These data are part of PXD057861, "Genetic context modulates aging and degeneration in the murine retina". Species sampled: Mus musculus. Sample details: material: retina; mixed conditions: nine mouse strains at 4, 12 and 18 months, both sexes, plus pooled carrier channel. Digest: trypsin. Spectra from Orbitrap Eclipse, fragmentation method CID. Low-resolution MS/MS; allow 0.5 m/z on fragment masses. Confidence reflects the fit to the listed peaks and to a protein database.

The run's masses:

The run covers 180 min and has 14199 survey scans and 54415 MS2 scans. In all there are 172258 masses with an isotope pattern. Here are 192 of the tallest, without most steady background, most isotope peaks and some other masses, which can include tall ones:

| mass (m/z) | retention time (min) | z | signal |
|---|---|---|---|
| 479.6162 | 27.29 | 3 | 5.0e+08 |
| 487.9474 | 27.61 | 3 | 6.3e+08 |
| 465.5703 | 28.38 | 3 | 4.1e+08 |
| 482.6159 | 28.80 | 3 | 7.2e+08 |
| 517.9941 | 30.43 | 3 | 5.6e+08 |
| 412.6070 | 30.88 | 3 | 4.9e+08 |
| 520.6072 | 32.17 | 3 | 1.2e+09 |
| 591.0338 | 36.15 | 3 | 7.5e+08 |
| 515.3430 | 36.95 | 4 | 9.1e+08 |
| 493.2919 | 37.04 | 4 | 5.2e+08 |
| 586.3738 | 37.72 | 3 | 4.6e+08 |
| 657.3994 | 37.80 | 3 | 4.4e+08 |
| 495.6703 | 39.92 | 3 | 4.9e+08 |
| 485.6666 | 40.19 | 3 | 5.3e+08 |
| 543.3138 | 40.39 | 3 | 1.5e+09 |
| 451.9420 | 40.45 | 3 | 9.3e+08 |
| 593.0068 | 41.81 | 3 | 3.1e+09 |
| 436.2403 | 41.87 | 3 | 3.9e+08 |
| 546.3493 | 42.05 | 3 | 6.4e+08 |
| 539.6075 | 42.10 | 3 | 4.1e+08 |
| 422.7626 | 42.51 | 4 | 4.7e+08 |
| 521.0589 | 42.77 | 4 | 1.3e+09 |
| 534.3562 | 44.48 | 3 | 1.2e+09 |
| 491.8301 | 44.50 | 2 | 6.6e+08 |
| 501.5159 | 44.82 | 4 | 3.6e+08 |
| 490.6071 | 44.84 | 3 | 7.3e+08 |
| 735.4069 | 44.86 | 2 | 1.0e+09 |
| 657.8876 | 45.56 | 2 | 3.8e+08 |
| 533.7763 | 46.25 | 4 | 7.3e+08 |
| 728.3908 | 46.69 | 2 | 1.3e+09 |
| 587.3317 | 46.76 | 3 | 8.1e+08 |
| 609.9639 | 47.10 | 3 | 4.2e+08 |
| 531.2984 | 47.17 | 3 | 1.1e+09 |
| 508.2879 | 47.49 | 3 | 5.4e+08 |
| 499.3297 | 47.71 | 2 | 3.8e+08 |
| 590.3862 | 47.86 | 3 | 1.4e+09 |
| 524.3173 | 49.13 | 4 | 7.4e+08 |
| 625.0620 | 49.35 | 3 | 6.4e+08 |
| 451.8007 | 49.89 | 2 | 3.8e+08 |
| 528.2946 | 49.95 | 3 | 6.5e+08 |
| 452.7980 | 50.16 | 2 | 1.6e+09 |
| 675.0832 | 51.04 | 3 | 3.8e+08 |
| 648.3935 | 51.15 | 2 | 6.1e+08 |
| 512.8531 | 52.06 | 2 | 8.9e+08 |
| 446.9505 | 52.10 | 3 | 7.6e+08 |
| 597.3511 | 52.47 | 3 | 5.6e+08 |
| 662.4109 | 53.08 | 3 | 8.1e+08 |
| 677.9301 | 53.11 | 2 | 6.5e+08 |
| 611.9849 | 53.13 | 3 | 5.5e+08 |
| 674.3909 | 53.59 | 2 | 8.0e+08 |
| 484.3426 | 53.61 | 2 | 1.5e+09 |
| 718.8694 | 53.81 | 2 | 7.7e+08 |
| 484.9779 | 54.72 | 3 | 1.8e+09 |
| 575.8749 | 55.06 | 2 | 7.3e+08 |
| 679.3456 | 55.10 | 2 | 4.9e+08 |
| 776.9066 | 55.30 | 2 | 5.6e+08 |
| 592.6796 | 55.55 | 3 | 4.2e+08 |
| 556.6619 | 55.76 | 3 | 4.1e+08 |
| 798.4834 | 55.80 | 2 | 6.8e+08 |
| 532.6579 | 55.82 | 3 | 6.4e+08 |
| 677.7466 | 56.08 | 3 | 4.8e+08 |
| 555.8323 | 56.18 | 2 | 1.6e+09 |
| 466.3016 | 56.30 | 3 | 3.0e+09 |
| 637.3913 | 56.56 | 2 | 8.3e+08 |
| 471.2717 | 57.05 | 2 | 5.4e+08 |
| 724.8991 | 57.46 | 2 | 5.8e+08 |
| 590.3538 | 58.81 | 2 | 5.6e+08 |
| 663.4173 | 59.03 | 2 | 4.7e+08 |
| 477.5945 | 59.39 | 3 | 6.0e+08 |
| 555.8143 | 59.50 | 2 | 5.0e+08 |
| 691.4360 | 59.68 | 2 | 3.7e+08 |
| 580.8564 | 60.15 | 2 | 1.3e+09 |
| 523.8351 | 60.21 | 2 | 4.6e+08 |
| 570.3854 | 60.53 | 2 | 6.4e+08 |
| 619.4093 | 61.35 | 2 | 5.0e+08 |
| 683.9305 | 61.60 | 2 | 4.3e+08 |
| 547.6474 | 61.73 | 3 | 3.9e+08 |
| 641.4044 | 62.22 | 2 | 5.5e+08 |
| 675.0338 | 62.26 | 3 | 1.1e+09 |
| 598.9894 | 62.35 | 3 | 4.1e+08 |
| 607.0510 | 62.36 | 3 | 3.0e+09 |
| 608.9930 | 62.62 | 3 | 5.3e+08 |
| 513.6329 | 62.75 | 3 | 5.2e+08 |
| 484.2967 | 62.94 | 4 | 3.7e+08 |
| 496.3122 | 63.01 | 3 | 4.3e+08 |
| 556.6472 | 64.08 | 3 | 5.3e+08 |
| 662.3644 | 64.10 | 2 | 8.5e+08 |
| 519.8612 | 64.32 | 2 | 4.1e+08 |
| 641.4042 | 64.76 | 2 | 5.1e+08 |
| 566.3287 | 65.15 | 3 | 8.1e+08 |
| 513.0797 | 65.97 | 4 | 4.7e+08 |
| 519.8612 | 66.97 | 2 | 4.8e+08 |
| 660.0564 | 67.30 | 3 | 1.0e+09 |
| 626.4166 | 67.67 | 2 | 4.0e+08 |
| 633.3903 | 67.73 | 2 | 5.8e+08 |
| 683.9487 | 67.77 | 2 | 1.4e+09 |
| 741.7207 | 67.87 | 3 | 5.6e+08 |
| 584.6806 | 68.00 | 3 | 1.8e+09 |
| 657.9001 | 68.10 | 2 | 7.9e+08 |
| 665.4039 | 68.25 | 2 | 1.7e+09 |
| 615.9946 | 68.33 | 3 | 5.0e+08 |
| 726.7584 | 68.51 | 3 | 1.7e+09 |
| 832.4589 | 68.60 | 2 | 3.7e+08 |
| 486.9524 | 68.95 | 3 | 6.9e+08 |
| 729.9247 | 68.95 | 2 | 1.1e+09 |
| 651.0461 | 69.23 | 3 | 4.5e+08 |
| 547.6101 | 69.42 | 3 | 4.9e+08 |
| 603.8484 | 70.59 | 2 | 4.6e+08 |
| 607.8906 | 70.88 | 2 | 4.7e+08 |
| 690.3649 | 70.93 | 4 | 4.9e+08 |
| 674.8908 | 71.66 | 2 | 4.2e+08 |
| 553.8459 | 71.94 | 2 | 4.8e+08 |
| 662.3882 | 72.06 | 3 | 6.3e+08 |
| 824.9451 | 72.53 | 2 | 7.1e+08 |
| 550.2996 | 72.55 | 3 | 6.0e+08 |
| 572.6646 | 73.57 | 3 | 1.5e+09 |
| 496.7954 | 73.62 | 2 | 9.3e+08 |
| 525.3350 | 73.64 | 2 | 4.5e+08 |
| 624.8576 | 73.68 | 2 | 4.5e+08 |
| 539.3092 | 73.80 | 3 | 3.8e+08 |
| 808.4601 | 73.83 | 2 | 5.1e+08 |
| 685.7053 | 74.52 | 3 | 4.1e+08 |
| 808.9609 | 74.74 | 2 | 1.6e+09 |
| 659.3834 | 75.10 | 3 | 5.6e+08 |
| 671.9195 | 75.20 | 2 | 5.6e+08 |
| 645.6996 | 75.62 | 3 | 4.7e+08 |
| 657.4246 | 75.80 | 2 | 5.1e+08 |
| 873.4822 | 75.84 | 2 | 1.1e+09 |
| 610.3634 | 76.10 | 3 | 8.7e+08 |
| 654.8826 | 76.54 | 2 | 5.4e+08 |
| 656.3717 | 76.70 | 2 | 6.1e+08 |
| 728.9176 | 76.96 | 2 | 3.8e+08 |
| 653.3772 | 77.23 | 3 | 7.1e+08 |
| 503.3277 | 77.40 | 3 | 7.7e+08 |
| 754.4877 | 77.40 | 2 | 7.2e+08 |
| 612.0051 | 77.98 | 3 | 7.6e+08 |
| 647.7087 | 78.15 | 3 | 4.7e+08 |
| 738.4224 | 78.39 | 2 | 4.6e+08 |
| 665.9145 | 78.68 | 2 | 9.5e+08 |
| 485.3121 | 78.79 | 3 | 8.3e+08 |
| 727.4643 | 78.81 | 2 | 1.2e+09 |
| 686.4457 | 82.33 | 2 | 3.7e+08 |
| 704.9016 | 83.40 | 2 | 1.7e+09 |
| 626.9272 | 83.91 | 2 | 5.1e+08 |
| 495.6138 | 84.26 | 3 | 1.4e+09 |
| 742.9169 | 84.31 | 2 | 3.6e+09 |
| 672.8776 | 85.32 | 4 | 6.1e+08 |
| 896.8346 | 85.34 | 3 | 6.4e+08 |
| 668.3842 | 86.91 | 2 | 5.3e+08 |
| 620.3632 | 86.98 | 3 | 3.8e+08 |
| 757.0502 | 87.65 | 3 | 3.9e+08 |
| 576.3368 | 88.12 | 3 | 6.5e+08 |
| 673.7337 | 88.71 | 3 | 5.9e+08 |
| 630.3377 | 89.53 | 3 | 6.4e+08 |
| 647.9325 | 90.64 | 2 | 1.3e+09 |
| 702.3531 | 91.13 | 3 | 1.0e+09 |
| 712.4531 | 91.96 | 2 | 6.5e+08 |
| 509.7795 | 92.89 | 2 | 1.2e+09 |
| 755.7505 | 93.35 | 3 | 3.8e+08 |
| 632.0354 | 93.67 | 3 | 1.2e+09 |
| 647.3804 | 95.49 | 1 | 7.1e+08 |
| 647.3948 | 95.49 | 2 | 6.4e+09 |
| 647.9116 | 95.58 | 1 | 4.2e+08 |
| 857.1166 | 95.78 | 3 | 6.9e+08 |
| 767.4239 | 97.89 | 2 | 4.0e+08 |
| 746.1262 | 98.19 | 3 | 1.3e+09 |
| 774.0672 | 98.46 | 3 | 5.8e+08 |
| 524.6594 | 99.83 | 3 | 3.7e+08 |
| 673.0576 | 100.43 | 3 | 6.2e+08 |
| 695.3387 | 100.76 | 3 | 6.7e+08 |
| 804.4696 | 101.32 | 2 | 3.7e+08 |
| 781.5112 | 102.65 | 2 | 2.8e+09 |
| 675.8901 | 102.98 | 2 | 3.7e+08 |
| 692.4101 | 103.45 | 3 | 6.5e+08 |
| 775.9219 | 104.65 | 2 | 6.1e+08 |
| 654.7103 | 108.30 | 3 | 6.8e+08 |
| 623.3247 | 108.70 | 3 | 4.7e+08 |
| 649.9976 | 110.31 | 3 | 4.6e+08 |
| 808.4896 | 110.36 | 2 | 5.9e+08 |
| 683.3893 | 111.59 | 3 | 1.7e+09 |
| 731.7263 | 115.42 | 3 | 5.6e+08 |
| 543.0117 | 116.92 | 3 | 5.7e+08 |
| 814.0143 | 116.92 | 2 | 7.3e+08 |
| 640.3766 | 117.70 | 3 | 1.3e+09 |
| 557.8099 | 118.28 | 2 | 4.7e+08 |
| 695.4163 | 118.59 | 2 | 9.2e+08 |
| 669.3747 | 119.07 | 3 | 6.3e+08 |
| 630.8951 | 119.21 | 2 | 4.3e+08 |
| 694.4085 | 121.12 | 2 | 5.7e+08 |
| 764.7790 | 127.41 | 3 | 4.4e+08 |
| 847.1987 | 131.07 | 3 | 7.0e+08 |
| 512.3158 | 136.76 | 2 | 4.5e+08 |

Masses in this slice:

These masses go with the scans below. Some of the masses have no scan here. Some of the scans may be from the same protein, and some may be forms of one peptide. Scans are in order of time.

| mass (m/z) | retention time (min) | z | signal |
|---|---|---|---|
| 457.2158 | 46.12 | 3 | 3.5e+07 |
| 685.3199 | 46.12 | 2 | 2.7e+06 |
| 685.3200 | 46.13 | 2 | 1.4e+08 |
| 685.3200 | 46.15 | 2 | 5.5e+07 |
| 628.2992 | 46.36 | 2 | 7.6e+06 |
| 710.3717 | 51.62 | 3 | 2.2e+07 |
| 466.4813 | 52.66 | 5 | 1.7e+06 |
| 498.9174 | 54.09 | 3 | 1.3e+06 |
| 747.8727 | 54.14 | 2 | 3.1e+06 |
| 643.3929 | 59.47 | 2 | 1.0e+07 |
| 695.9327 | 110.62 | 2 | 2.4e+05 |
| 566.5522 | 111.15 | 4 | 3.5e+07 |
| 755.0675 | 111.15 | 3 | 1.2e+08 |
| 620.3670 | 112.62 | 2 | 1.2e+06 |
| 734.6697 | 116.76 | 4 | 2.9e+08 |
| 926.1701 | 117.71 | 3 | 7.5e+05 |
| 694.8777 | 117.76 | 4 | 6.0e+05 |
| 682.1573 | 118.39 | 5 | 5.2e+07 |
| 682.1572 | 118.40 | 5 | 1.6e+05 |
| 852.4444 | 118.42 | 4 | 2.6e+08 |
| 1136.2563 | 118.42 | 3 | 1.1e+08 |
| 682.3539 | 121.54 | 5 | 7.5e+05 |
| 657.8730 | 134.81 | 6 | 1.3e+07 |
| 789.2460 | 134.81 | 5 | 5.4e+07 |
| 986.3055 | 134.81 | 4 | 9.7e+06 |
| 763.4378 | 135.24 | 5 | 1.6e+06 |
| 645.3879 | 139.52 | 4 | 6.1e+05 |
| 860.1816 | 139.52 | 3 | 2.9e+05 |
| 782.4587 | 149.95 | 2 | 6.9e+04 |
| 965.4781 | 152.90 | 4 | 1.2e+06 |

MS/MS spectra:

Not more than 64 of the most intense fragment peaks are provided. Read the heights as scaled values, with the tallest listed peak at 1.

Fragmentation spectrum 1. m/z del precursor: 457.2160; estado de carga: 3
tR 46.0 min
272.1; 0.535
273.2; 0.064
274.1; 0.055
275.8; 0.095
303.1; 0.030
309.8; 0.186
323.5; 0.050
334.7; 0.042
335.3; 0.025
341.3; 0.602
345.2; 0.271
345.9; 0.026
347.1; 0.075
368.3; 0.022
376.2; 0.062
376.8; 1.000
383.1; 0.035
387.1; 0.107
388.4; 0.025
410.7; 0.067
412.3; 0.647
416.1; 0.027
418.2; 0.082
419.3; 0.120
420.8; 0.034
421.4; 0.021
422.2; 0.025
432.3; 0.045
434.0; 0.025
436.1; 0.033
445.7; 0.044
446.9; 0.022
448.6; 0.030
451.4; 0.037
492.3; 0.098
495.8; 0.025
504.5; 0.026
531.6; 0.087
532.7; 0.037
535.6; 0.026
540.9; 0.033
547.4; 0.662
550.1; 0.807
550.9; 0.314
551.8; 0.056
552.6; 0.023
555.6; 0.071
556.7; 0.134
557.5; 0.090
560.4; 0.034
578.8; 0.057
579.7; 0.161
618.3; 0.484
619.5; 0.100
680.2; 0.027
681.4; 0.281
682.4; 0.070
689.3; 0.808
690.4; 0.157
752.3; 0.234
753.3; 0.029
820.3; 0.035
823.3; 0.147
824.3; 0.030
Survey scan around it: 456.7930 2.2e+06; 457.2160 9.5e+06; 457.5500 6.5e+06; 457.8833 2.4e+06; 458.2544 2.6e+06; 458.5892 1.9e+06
Match: (tmtpro)-NMMAAC(cam)DPR
Confidence: 99%
Source protein: Tubulin beta-5 chain (Tubb5, P99024) (or a close relative)
Matched peaks:
m/z 272.1: y2
m/z 387.1: y3
m/z 547.4: y4
m/z 618.3: y5
m/z 309.8: y5²⁺
m/z 689.3: y6
m/z 345.2: y6²⁺
m/z 820.3: y7
m/z 410.7: y7²⁺
m/z 419.3: b1
m/z 275.8: b2²⁺
m/z 681.4: b3
m/z 752.3: b4
m/z 376.8: b4²⁺
m/z 823.3: b5
m/z 412.3: b5²⁺
m/z 492.3: b6²⁺
m/z 550.1: b7²⁺
m/z 682.4: b3 13C
m/z 690.4: y6 13C
m/z 753.3: b4 13C
m/z 824.3: b5 13C

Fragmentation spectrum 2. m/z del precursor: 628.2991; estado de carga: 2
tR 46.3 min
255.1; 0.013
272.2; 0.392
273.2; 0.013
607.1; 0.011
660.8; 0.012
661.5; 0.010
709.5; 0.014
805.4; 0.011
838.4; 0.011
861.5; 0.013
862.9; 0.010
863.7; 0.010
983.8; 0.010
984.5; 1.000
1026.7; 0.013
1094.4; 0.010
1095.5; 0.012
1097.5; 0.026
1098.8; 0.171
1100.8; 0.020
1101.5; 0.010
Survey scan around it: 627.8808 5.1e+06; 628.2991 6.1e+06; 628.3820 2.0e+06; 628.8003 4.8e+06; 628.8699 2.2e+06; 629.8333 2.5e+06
Match: (tmtpro)-MMAAC(cam)DPR
Confidence: 35%
Source protein: Tubulin beta-5 chain (Tubb5, P99024) (or a close relative), if the peptide is right
Matched peaks:
m/z 272.2: y2
m/z 709.5: b4
m/z 984.5: b6

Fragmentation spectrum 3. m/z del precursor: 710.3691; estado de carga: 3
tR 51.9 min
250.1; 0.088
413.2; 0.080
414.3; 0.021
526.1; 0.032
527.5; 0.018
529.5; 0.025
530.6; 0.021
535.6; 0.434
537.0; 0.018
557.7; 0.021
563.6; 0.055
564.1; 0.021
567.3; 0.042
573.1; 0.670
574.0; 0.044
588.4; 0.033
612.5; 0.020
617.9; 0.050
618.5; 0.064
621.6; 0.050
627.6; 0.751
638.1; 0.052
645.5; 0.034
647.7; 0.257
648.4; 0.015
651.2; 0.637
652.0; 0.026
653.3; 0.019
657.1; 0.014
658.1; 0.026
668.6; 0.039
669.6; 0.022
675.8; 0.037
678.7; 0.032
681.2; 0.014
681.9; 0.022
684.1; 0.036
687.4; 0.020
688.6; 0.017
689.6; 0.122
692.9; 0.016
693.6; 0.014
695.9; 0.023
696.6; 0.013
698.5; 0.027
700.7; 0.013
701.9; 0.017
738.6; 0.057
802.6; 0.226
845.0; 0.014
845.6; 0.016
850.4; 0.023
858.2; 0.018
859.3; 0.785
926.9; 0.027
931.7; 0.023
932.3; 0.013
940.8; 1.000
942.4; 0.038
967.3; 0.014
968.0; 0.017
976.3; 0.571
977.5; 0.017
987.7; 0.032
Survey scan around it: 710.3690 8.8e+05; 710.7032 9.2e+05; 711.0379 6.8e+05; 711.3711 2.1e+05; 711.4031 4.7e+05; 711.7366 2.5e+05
Match: (tmtpro)-K(tmtpro)DHADVSNQLYAC(cam)
Confidence: 99%
Source protein: V-type proton ATPase subunit B, brain isoform (Atp6v1b2, P62814)
Matched peaks:
m/z 250.1: y2
m/z 413.2: y3
m/z 588.4: b5²⁺
m/z 638.1: b6²⁺
m/z 738.6: b8²⁺
m/z 802.6: b9²⁺
m/z 535.6: b9³⁺
m/z 859.3: b10²⁺
m/z 573.1: b10³⁺
m/z 940.8: b11²⁺
m/z 627.6: b11³⁺
m/z 976.3: b12²⁺
m/z 651.2: b12³⁺
m/z 414.3: y3 13C

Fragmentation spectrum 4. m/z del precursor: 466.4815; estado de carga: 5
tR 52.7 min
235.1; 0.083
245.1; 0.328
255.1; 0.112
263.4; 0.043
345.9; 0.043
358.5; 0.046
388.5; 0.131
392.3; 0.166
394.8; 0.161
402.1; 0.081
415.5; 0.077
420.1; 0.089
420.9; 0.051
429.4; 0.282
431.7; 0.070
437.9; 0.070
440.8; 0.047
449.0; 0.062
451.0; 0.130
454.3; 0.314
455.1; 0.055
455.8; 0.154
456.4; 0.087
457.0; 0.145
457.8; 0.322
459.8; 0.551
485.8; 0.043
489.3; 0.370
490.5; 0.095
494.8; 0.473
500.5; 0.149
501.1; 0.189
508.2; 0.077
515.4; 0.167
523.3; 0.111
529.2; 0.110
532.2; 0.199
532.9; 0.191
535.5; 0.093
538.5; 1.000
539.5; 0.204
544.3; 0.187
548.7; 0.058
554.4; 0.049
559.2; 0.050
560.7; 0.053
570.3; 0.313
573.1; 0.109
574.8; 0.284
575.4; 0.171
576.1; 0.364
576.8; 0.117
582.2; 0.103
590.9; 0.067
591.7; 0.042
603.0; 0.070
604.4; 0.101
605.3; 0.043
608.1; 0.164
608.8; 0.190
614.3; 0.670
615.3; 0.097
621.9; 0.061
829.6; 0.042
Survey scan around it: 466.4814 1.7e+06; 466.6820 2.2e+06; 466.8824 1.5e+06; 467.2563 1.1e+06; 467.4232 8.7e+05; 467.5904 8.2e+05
Match: (tmtpro)-SNK(tmtpro)PIHTIILNPHVH
Confidence: 98%
Source protein: Calcium/calmodulin-dependent protein kinase type II subunit delta (Camk2d, Q6PHZ2)
Matched peaks:
m/z 255.1: y2
m/z 489.3: y4
m/z 245.1: y4²⁺
m/z 829.6: y7
m/z 415.5: y7²⁺
m/z 590.9: y10²⁺
m/z 574.8: b5²⁺
m/z 538.5: b9³⁺
m/z 576.1: b10³⁺
m/z 614.3: b11³⁺
m/z 392.3: y3 or b1
m/z 490.5: y4 13C

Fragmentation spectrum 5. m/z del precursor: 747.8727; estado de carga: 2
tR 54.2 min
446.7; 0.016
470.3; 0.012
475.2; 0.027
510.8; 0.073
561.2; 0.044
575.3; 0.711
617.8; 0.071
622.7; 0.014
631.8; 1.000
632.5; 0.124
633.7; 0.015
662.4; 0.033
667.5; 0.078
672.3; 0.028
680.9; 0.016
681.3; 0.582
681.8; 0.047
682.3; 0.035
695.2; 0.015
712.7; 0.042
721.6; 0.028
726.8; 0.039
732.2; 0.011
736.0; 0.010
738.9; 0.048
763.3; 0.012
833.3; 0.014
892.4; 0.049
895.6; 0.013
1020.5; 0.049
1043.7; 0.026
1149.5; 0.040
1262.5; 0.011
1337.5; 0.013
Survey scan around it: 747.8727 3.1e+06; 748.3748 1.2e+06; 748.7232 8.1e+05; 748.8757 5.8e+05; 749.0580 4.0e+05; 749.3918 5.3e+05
Match: (tmtpro)-GHYTEGAELVD
Confidence: 99%
Source protein: Tubulin beta-5 chain (Tubb5, P99024) (or a close relative)
Matched peaks:
m/z 475.2: y4
m/z 662.4: b3
m/z 763.3: b4
m/z 892.4: b5
m/z 1020.5: b7
m/z 510.8: b7²⁺
m/z 1149.5: b8
m/z 575.3: b8²⁺
m/z 631.8: b9²⁺
m/z 681.3: b10²⁺
m/z 738.9: prec-H2O²⁺

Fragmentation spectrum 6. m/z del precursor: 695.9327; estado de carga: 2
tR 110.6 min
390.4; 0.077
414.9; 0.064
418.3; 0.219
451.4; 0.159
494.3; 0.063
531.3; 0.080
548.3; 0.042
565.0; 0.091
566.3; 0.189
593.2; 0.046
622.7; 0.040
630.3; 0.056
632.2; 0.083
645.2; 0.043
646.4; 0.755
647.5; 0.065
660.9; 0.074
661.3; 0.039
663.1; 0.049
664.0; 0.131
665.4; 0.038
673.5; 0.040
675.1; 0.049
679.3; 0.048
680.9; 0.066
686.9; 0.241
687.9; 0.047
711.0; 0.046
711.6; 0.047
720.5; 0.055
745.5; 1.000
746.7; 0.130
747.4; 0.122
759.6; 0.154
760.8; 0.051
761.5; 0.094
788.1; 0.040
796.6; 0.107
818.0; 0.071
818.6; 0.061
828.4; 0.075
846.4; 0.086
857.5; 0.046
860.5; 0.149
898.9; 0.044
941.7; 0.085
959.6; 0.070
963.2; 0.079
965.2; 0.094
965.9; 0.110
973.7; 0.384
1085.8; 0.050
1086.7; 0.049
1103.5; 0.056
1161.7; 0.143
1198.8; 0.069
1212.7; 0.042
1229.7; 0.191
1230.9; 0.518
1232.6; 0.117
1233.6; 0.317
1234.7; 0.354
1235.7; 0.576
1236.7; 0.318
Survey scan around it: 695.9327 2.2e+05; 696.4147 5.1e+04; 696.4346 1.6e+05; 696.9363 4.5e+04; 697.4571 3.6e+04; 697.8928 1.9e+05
Match: (tmtpro)-LIDISIGSLR
Confidence: 99%
Source protein: Kinase suppressor of Ras 1 (Ksr1, Q61097)
Matched peaks:
m/z 745.5: y7
m/z 860.5: y8
m/z 973.7: y9
m/z 418.3: b1
m/z 531.3: b2
m/z 646.4: b3
m/z 759.6: b4
m/z 959.6: b6
m/z 941.7: b6-H2O
m/z 1085.8: b8-H2O
m/z 1198.8: b9-H2O
m/z 390.4: a1
m/z 818.6: a5
m/z 686.9: prec-H2O²⁺
m/z 647.5: b3 13C
m/z 746.7: y7 13C

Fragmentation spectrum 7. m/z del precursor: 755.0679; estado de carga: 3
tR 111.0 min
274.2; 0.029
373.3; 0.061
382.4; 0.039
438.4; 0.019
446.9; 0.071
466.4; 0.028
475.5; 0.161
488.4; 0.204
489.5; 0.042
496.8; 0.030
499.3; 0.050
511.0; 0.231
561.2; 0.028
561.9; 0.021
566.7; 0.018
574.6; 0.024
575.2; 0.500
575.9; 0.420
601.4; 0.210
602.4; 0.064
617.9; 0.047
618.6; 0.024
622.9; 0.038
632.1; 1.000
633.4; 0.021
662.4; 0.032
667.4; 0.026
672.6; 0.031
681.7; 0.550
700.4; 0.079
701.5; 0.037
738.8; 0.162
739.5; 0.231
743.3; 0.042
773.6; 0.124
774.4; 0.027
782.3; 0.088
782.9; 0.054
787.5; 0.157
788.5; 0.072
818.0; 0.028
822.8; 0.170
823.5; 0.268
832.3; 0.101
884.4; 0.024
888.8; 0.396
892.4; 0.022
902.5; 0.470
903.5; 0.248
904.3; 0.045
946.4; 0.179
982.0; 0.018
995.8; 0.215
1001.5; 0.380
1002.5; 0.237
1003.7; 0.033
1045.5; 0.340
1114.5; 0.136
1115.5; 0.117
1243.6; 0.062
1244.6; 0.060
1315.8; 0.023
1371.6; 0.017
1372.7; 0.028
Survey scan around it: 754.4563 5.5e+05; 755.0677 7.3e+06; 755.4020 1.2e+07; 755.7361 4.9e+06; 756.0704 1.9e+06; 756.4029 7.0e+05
Relative to scan 5, the neutral mass is about 768.45 Da heavier. The peaks in common include that scan's b3, b5, b7²⁺, b8²⁺, b9²⁺ and b10²⁺. Shifted by that mass: scan 5's y4 to 1243.6 (y11 here).
Match: (tmtpro)-GHYTEGAELVDSVLDVVR
Confidence: 99%
Source protein: Tubulin beta-5 chain (Tubb5, P99024) (or a close relative)
Matched peaks:
m/z 274.2: y2
m/z 373.3: y3
m/z 488.4: y4
m/z 601.4: y5
m/z 700.4: y6
m/z 787.5: y7
m/z 902.5: y8
m/z 1001.5: y9
m/z 1114.5: y10
m/z 1243.6: y11
m/z 1371.6: y13
m/z 499.3: b2
m/z 662.4: b3
m/z 382.4: b4²⁺
m/z 892.4: b5
m/z 446.9: b5²⁺
m/z 475.5: b6²⁺
m/z 511.0: b7²⁺
m/z 575.2: b8²⁺
m/z 632.1: b9²⁺
m/z 681.7: b10²⁺
m/z 738.8: b11²⁺
m/z 782.3: b12²⁺
m/z 832.3: b13²⁺
m/z 888.8: b14²⁺
m/z 946.4: b15²⁺
m/z 995.8: b16²⁺
m/z 1045.5: b17²⁺
m/z 884.4: y8-H2O
m/z 773.6: b12-H2O²⁺
m/z 822.8: b13-H2O²⁺
m/z 489.5: y4 13C
m/z 602.4: y5 13C
m/z 701.5: y6 13C
m/z 788.5: y7 13C
m/z 903.5: y8 13C
m/z 1115.5: y10 13C

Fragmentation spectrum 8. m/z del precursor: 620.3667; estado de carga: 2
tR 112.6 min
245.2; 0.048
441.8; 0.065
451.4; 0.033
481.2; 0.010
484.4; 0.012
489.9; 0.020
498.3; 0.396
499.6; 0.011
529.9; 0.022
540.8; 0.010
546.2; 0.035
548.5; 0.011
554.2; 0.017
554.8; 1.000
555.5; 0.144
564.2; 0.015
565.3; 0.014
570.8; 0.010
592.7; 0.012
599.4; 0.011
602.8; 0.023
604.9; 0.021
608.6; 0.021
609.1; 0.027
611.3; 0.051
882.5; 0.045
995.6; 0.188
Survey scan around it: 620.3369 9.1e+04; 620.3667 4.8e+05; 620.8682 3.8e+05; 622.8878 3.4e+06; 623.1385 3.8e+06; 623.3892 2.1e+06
Match: (tmtpro)-SFTNQIIL
Confidence: 90%
Source protein: Mannose-1-phosphate guanylyltransferase regulatory subunit alpha (Gmppa, Q922H4)
Matched peaks:
m/z 245.2: y2
m/z 882.5: b5
m/z 995.6: b6
m/z 611.3: prec-H2O²⁺

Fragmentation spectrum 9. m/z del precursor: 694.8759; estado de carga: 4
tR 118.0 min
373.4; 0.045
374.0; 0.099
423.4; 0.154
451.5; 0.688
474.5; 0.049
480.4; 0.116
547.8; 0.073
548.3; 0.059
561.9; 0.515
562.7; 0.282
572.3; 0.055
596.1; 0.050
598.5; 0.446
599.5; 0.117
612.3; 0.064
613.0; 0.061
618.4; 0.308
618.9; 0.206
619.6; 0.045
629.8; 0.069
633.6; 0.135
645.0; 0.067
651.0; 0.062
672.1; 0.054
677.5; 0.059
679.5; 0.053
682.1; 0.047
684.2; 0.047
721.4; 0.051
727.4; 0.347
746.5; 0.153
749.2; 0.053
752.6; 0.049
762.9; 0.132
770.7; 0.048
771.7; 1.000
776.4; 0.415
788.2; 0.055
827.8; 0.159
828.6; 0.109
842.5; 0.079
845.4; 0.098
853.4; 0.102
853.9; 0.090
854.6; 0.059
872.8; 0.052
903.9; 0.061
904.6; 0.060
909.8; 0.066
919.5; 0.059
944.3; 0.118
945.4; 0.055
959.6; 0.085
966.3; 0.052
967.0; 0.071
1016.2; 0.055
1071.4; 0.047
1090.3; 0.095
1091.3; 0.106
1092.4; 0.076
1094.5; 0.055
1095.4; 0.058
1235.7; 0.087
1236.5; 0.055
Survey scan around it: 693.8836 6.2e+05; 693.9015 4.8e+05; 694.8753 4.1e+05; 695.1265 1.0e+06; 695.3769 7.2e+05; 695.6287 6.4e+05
Match: (tmtpro)-TNLIVNYLPQNMTQDEFK(tmtpro)
Confidence: 99%
Source protein: ELAV-like protein 3 (Elavl3, Q60900)
Matched peaks:
m/z 451.5: y1
m/z 598.5: y2
m/z 727.4: y3
m/z 842.5: y4
m/z 771.7: y10²⁺
m/z 827.8: y11²⁺
m/z 1016.2: y14²⁺
m/z 633.6: b3
m/z 746.5: b4
m/z 374.0: b4²⁺
m/z 423.4: b5²⁺
m/z 959.6: b6
m/z 480.4: b6²⁺
m/z 561.9: b7²⁺
m/z 1235.7: b8
m/z 618.4: b8²⁺
m/z 788.2: b11²⁺
m/z 853.4: b12²⁺
m/z 1090.3: b16²⁺
m/z 599.5: y2 13C
m/z 1236.5: b8 13C

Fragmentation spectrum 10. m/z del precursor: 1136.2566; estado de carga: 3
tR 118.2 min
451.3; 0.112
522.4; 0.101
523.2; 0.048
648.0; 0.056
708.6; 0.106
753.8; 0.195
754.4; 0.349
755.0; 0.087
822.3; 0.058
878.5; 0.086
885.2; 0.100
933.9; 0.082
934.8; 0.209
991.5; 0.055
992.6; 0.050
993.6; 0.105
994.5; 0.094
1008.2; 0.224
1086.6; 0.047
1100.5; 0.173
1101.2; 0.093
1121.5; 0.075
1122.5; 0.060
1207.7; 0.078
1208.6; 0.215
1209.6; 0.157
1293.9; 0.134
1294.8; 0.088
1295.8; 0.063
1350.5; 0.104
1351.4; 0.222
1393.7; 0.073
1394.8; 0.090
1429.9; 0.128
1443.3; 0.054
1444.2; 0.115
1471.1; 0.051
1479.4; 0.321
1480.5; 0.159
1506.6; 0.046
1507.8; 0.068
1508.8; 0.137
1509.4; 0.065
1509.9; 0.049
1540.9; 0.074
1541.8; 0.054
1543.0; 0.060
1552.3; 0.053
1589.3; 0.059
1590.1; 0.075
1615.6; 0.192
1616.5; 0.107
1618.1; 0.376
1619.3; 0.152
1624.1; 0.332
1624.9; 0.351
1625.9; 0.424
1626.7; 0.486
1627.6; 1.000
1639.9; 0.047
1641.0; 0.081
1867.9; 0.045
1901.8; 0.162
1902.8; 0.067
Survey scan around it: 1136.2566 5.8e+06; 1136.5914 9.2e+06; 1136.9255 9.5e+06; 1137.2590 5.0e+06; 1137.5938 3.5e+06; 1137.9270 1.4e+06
Match: (tmtpro)-SGPFGQIFRPDNFVFGQSGAGNNWAK(tmtpro)
Confidence: 99%
Source protein: Tubulin beta-5 chain (Tubb5, P99024) (or a close relative)
Matched peaks:
m/z 451.3: y1
m/z 522.4: y2
m/z 708.6: y3
m/z 822.3: y4
m/z 993.6: y6
m/z 1208.6: y9
m/z 1393.7: y11
m/z 1540.9: y12
m/z 1639.9: y13
m/z 878.5: b6
m/z 991.5: b7
m/z 648.0: b9²⁺
m/z 1506.6: b11
m/z 754.4: b11²⁺
m/z 933.9: b14²⁺
m/z 1100.5: b17²⁺
m/z 1207.7: b20²⁺
m/z 1350.5: b23²⁺
m/z 1443.3: b24²⁺
m/z 1209.6: y9 13C
m/z 1541.8: y12 13C

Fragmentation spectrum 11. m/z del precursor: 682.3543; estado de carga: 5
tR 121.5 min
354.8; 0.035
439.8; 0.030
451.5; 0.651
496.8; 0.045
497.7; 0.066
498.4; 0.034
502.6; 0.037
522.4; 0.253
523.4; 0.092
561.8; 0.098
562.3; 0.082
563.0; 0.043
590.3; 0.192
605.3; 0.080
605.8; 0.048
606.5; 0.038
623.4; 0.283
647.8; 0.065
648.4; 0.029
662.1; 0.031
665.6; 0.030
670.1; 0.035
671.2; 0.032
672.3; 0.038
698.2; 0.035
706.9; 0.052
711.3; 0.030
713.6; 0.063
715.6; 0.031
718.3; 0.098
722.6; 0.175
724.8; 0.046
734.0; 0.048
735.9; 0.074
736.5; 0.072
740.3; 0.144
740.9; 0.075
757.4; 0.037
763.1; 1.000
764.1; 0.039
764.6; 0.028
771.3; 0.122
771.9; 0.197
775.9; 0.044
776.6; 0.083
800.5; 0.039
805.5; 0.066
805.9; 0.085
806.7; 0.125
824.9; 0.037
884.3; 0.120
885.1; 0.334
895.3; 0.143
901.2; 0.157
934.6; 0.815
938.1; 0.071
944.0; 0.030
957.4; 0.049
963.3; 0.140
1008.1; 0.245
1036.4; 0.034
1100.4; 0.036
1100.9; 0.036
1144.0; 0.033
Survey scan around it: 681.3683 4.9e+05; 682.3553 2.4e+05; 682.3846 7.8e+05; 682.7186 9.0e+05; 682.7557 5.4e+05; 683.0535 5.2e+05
Match: (tmtpro)-SGPFGQIFRPDN(deam)FVFGQSGAGNNWAK(tmtpro)
Confidence: 80%
Source protein: Tubulin beta-5 chain (Tubb5, P99024) (or a close relative), if the peptide is right
Matched peaks:
m/z 451.5: y1
m/z 522.4: y2
m/z 771.3: y12²⁺
m/z 806.7: y19³⁺
m/z 885.1: b13²⁺
m/z 934.6: b14²⁺
m/z 1008.1: b15²⁺
m/z 1144.0: b18²⁺
m/z 805.5: y4-NH3
m/z 523.4: y2 13C

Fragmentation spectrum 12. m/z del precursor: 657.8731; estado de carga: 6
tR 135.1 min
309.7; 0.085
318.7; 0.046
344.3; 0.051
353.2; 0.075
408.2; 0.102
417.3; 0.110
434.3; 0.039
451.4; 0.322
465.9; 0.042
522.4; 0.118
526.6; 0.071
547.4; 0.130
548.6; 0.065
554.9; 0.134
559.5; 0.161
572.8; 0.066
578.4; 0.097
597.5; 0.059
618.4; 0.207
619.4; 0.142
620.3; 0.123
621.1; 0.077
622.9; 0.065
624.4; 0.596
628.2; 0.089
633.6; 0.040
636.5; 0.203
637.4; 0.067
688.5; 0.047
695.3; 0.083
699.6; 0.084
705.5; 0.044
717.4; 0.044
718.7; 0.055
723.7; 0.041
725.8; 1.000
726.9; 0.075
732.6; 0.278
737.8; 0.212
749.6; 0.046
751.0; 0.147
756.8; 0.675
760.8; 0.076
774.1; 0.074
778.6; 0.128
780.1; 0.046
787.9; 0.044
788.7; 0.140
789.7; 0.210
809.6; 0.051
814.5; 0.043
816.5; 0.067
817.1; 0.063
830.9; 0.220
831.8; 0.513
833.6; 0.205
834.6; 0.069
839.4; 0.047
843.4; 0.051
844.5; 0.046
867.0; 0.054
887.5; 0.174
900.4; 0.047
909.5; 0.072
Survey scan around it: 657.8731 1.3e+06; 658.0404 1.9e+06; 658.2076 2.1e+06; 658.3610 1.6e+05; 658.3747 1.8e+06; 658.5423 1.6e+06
Match: (tmtpro)-ELASQPDVDGFLVGGASLK(tmtpro)PEFVDIINAK(tmtpro)
Confidence: 99%
Source protein: Triosephosphate isomerase (Tpi1, P17751)
Matched peaks:
m/z 451.4: y1
m/z 522.4: y2
m/z 636.5: y3
m/z 749.6: y4
m/z 725.8: y10²⁺
m/z 737.8: y15³⁺
m/z 756.8: y16³⁺
m/z 434.3: b1
m/z 547.4: b2
m/z 705.5: b4
m/z 833.6: b5
m/z 867.0: b14²⁺
m/z 816.5: b5-NH3
m/z 618.4: b3 or y3-H2O
m/z 732.6: b11²⁺ or y4-NH3
m/z 637.4: y3 13C
m/z 834.6: b5 13C

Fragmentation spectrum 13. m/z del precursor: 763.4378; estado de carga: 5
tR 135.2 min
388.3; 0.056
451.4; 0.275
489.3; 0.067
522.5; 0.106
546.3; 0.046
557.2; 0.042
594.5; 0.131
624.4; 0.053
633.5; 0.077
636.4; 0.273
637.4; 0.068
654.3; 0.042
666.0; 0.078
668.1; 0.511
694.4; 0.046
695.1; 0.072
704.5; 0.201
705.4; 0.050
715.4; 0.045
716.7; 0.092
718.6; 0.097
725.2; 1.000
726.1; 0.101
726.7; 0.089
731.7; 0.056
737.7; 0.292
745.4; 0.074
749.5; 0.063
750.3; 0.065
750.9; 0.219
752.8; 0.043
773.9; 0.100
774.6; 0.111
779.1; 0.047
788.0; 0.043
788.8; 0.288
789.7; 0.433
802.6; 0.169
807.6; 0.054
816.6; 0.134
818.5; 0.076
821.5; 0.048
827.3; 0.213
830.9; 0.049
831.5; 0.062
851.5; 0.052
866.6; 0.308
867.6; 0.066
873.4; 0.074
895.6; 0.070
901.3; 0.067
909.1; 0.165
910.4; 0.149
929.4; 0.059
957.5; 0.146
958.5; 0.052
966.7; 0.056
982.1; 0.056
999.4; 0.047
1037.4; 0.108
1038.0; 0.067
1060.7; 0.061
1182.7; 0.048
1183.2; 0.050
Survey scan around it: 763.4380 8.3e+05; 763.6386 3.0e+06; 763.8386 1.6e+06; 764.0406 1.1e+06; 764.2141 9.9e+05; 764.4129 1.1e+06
Compared with scan 12, the neutral mass is about 129.04 Da lighter. Recurring here: that scan's y1, y2, y3, y4 and y15³⁺. Moved by the same mass, divided by the ion's charge: that scan's b5 to 704.5 (b4 here), b14²⁺ to 802.6 (b13²⁺ here).
Match: (tmtpro)-LASQPDVDGFLVGGASLK(tmtpro)PEFVDIINAK(tmtpro)
Confidence: 99%
Source protein: Triosephosphate isomerase (Tpi1, P17751)
Matched peaks:
m/z 451.4: y1
m/z 522.5: y2
m/z 636.4: y3
m/z 749.5: y4
m/z 718.6: y14³⁺
m/z 737.7: y15³⁺
m/z 789.7: y17³⁺
m/z 827.3: y18³⁺
m/z 1037.4: y24³⁺
m/z 489.3: b2
m/z 704.5: b4
m/z 594.5: b9²⁺
m/z 668.1: b10²⁺
m/z 802.6: b13²⁺
m/z 866.6: b15²⁺
m/z 910.4: b16²⁺
m/z 1182.7: b18²⁺
m/z 957.5: b17-H2O²⁺
m/z 637.4: y3 13C
m/z 705.4: b4 13C

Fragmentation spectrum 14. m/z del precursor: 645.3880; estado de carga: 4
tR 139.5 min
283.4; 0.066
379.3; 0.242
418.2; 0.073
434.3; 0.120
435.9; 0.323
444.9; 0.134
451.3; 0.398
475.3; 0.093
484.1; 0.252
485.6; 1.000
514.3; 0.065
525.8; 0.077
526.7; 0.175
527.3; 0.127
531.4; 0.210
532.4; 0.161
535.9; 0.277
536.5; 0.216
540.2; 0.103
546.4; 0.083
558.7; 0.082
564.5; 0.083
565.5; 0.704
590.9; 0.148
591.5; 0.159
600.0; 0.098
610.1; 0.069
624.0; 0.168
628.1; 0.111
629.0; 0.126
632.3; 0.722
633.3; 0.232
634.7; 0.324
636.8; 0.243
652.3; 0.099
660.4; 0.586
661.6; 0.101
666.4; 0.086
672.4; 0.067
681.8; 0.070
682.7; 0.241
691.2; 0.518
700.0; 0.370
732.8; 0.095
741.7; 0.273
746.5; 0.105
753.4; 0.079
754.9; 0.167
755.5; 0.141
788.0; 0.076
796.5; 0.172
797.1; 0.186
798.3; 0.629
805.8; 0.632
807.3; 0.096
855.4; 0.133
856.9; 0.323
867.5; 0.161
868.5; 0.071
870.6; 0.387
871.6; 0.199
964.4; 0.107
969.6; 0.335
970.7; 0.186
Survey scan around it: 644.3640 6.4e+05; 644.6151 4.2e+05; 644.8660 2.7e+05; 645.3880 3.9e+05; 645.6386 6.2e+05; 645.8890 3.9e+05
Match: (tmtpro)-LLEPLVTQVTTLVNTSNK(tmtpro)
Confidence: 90%
Next best: (tmtpro)-LLEPLVTQVTTLVNTNSK(tmtpro), 10%
More than one sequence is compatible with the scan.
Source protein: Catenin alpha-2 (Ctnna2, Q61301)
Matched peaks under the best match:
m/z 451.3: y1
m/z 565.5: y2
m/z 283.4: y2²⁺
m/z 652.3: y3
m/z 753.4: y4
m/z 867.5: y5
m/z 691.2: y10²⁺
m/z 754.9: y11²⁺
m/z 805.8: y12²⁺
m/z 418.2: b1
m/z 531.4: b2
m/z 660.4: b3
m/z 870.6: b5
m/z 969.6: b6
m/z 700.0: b10²⁺
m/z 807.3: b12²⁺
m/z 856.9: b13²⁺
m/z 964.4: b15²⁺
m/z 681.8: y10-H2O²⁺
m/z 798.3: b12-H2O²⁺
m/z 434.3: y1-NH3 or y5²⁺
m/z 632.3: a3 or y9-H2O²⁺
m/z 661.6: b3 13C
m/z 868.5: y5 13C
m/z 871.6: b5 13C
m/z 970.7: b6 13C

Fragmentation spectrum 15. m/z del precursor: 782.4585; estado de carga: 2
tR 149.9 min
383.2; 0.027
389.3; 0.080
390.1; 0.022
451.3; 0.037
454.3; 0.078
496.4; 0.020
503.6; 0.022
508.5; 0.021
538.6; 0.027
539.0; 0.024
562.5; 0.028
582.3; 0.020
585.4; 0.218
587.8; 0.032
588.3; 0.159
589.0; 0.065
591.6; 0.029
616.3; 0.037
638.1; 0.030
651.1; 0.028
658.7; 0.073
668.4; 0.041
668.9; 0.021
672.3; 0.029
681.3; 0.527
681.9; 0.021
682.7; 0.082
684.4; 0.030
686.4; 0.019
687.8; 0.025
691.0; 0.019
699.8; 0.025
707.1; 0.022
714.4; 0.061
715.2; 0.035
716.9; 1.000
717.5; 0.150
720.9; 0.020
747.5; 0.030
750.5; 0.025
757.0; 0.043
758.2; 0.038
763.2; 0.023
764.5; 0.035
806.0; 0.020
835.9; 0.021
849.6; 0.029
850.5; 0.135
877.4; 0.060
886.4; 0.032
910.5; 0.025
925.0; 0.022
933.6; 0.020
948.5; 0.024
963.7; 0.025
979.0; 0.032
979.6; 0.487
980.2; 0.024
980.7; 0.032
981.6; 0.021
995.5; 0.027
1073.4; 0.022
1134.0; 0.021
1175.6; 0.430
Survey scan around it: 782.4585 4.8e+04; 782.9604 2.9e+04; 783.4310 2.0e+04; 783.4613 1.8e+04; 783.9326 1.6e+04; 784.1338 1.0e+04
Match: (tmtpro)-VVLAYEPVWAI
Confidence: 99%
Source protein: Triosephosphate isomerase (Tpi1, P17751)
Matched peaks:
m/z 389.3: y3
m/z 585.4: y5
m/z 714.4: y6
m/z 877.4: y7
m/z 948.5: y8
m/z 616.3: b3
m/z 850.5: b5
m/z 979.6: b6
m/z 1175.6: b8
m/z 588.3: a3
m/z 390.1: y3 13C
m/z 715.2: y6 13C

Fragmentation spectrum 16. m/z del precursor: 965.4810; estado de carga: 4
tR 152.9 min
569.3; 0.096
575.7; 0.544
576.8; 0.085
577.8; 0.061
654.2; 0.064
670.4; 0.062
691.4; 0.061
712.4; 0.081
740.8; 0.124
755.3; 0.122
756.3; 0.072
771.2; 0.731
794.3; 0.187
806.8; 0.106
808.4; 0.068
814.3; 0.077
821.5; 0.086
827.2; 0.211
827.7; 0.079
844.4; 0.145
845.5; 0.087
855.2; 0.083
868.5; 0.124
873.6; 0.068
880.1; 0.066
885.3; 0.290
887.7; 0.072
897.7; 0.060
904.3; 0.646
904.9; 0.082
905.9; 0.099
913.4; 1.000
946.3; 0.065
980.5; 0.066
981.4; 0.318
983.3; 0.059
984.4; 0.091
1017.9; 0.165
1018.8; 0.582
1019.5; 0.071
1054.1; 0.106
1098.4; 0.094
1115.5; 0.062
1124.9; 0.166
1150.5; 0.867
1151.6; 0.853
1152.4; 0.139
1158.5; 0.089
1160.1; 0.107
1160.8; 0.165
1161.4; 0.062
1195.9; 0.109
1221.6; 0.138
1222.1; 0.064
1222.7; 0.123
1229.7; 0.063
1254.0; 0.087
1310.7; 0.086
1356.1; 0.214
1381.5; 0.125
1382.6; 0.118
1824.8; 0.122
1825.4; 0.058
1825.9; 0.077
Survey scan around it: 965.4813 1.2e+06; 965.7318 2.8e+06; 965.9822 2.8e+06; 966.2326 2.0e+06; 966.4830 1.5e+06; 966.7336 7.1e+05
Match: (tmtpro)-C(triox)LGELIC(cam)TLNAANVPAGTEVVC(cam)APPTAYIDFAR
Confidence: 40%
Source protein: Triosephosphate isomerase (Tpi1, P17751), if the peptide is right
Matched peaks:
m/z 1150.5: y10
m/z 575.7: y10²⁺
m/z 1221.6: y11
m/z 1381.5: y12
m/z 691.4: y12²⁺
m/z 740.8: y13²⁺
m/z 905.9: y16²⁺
m/z 1017.9: y19²⁺
m/z 1124.9: y21²⁺
m/z 1160.1: y22²⁺
m/z 1195.9: y23²⁺
m/z 569.3: b2
m/z 755.3: b4
m/z 868.5: b5
m/z 981.4: b6
m/z 1824.8: b14
m/z 913.4: b14²⁺
m/z 1115.5: y21-H2O²⁺
m/z 1310.7: b22-H2O²⁺
m/z 855.2: y15²⁺ or y7
m/z 756.3: b4 13C
m/z 1382.6: y12 13C

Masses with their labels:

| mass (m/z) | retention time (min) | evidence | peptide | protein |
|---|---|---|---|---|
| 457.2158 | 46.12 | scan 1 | (tmtpro)-NMMAAC(cam)DPR | Tubb5 (or a close relative) |
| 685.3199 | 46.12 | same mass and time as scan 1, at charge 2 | (tmtpro)-NMMAAC(cam)DPR | Tubb5 (or a close relative) |
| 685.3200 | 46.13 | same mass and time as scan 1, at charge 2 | (tmtpro)-NMMAAC(cam)DPR | Tubb5 (or a close relative) |
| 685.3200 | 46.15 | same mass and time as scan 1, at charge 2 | (tmtpro)-NMMAAC(cam)DPR | Tubb5 (or a close relative) |
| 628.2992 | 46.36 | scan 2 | (tmtpro)-MMAAC(cam)DPR (only a guess) | Tubb5 (or a close relative), if the peptide is right |
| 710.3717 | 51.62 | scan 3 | (tmtpro)-K(tmtpro)DHADVSNQLYAC(cam) | Atp6v1b2 |
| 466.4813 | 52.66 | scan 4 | (tmtpro)-SNK(tmtpro)PIHTIILNPHVH | Camk2d |
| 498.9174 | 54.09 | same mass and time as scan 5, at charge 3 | (tmtpro)-GHYTEGAELVD | Tubb5 (or a close relative) |
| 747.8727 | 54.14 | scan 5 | (tmtpro)-GHYTEGAELVD | Tubb5 (or a close relative) |
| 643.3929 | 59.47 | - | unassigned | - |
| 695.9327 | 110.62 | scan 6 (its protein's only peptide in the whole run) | (tmtpro)-LIDISIGSLR | Ksr1 (rests on one peptide) |
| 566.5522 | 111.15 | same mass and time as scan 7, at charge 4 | (tmtpro)-GHYTEGAELVDSVLDVVR | Tubb5 (or a close relative) |
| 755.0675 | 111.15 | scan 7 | (tmtpro)-GHYTEGAELVDSVLDVVR | Tubb5 (or a close relative) |
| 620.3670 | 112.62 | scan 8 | (tmtpro)-SFTNQIIL | Gmppa |
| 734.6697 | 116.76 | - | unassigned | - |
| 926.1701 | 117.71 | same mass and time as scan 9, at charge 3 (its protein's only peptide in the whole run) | (tmtpro)-TNLIVNYLPQNMTQDEFK(tmtpro) | Elavl3 (rests on one peptide) |
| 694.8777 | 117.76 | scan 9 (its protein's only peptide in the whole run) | (tmtpro)-TNLIVNYLPQNMTQDEFK(tmtpro) | Elavl3 (rests on one peptide) |
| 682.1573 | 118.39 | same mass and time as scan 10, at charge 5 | (tmtpro)-SGPFGQIFRPDNFVFGQSGAGNNWAK(tmtpro) | Tubb5 (or a close relative) |
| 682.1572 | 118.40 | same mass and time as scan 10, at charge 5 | (tmtpro)-SGPFGQIFRPDNFVFGQSGAGNNWAK(tmtpro) | Tubb5 (or a close relative) |
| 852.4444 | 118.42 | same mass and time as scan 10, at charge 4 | (tmtpro)-SGPFGQIFRPDNFVFGQSGAGNNWAK(tmtpro) | Tubb5 (or a close relative) |
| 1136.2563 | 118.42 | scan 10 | (tmtpro)-SGPFGQIFRPDNFVFGQSGAGNNWAK(tmtpro) | Tubb5 (or a close relative) |
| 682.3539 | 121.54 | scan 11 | (tmtpro)-SGPFGQIFRPDN(deam)FVFGQSGAGNNWAK(tmtpro) (uncertain) | Tubb5 (or a close relative), if the peptide is right |
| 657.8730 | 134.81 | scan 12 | (tmtpro)-ELASQPDVDGFLVGGASLK(tmtpro)PEFVDIINAK(tmtpro) | Tpi1 |
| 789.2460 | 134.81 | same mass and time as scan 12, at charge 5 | (tmtpro)-ELASQPDVDGFLVGGASLK(tmtpro)PEFVDIINAK(tmtpro) | Tpi1 |
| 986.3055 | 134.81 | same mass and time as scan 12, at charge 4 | (tmtpro)-ELASQPDVDGFLVGGASLK(tmtpro)PEFVDIINAK(tmtpro) | Tpi1 |
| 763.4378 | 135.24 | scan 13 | (tmtpro)-LASQPDVDGFLVGGASLK(tmtpro)PEFVDIINAK(tmtpro) | Tpi1 |
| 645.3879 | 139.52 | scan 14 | (tmtpro)-LLEPLVTQVTTLVNTSNK(tmtpro) | Ctnna2 |
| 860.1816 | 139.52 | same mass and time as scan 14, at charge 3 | (tmtpro)-LLEPLVTQVTTLVNTSNK(tmtpro) | Ctnna2 |
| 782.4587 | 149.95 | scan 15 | (tmtpro)-VVLAYEPVWAI | Tpi1 |
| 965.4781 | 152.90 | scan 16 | (tmtpro)-C(triox)LGELIC(cam)TLNAANVPAGTEVVC(cam)APPTAYIDFAR (only a guess) | Tpi1, if the peptide is right |

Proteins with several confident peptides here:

- Scans 1, 5, 7 and 10: 4 peptides of Tubulin beta-5 chain (Tubb5, P99024). These scans cover residues 78-121 and 298-306 of its 444 residues. Each could also come from a close relative. Scans 2 and 11 may belong here too.
- Scans 12, 13 and 15: 3 peptides of Triosephosphate isomerase (Tpi1, P17751). These scans cover residues 161-171 and 220-248 of its 249 residues. Scan 16 may belong here too.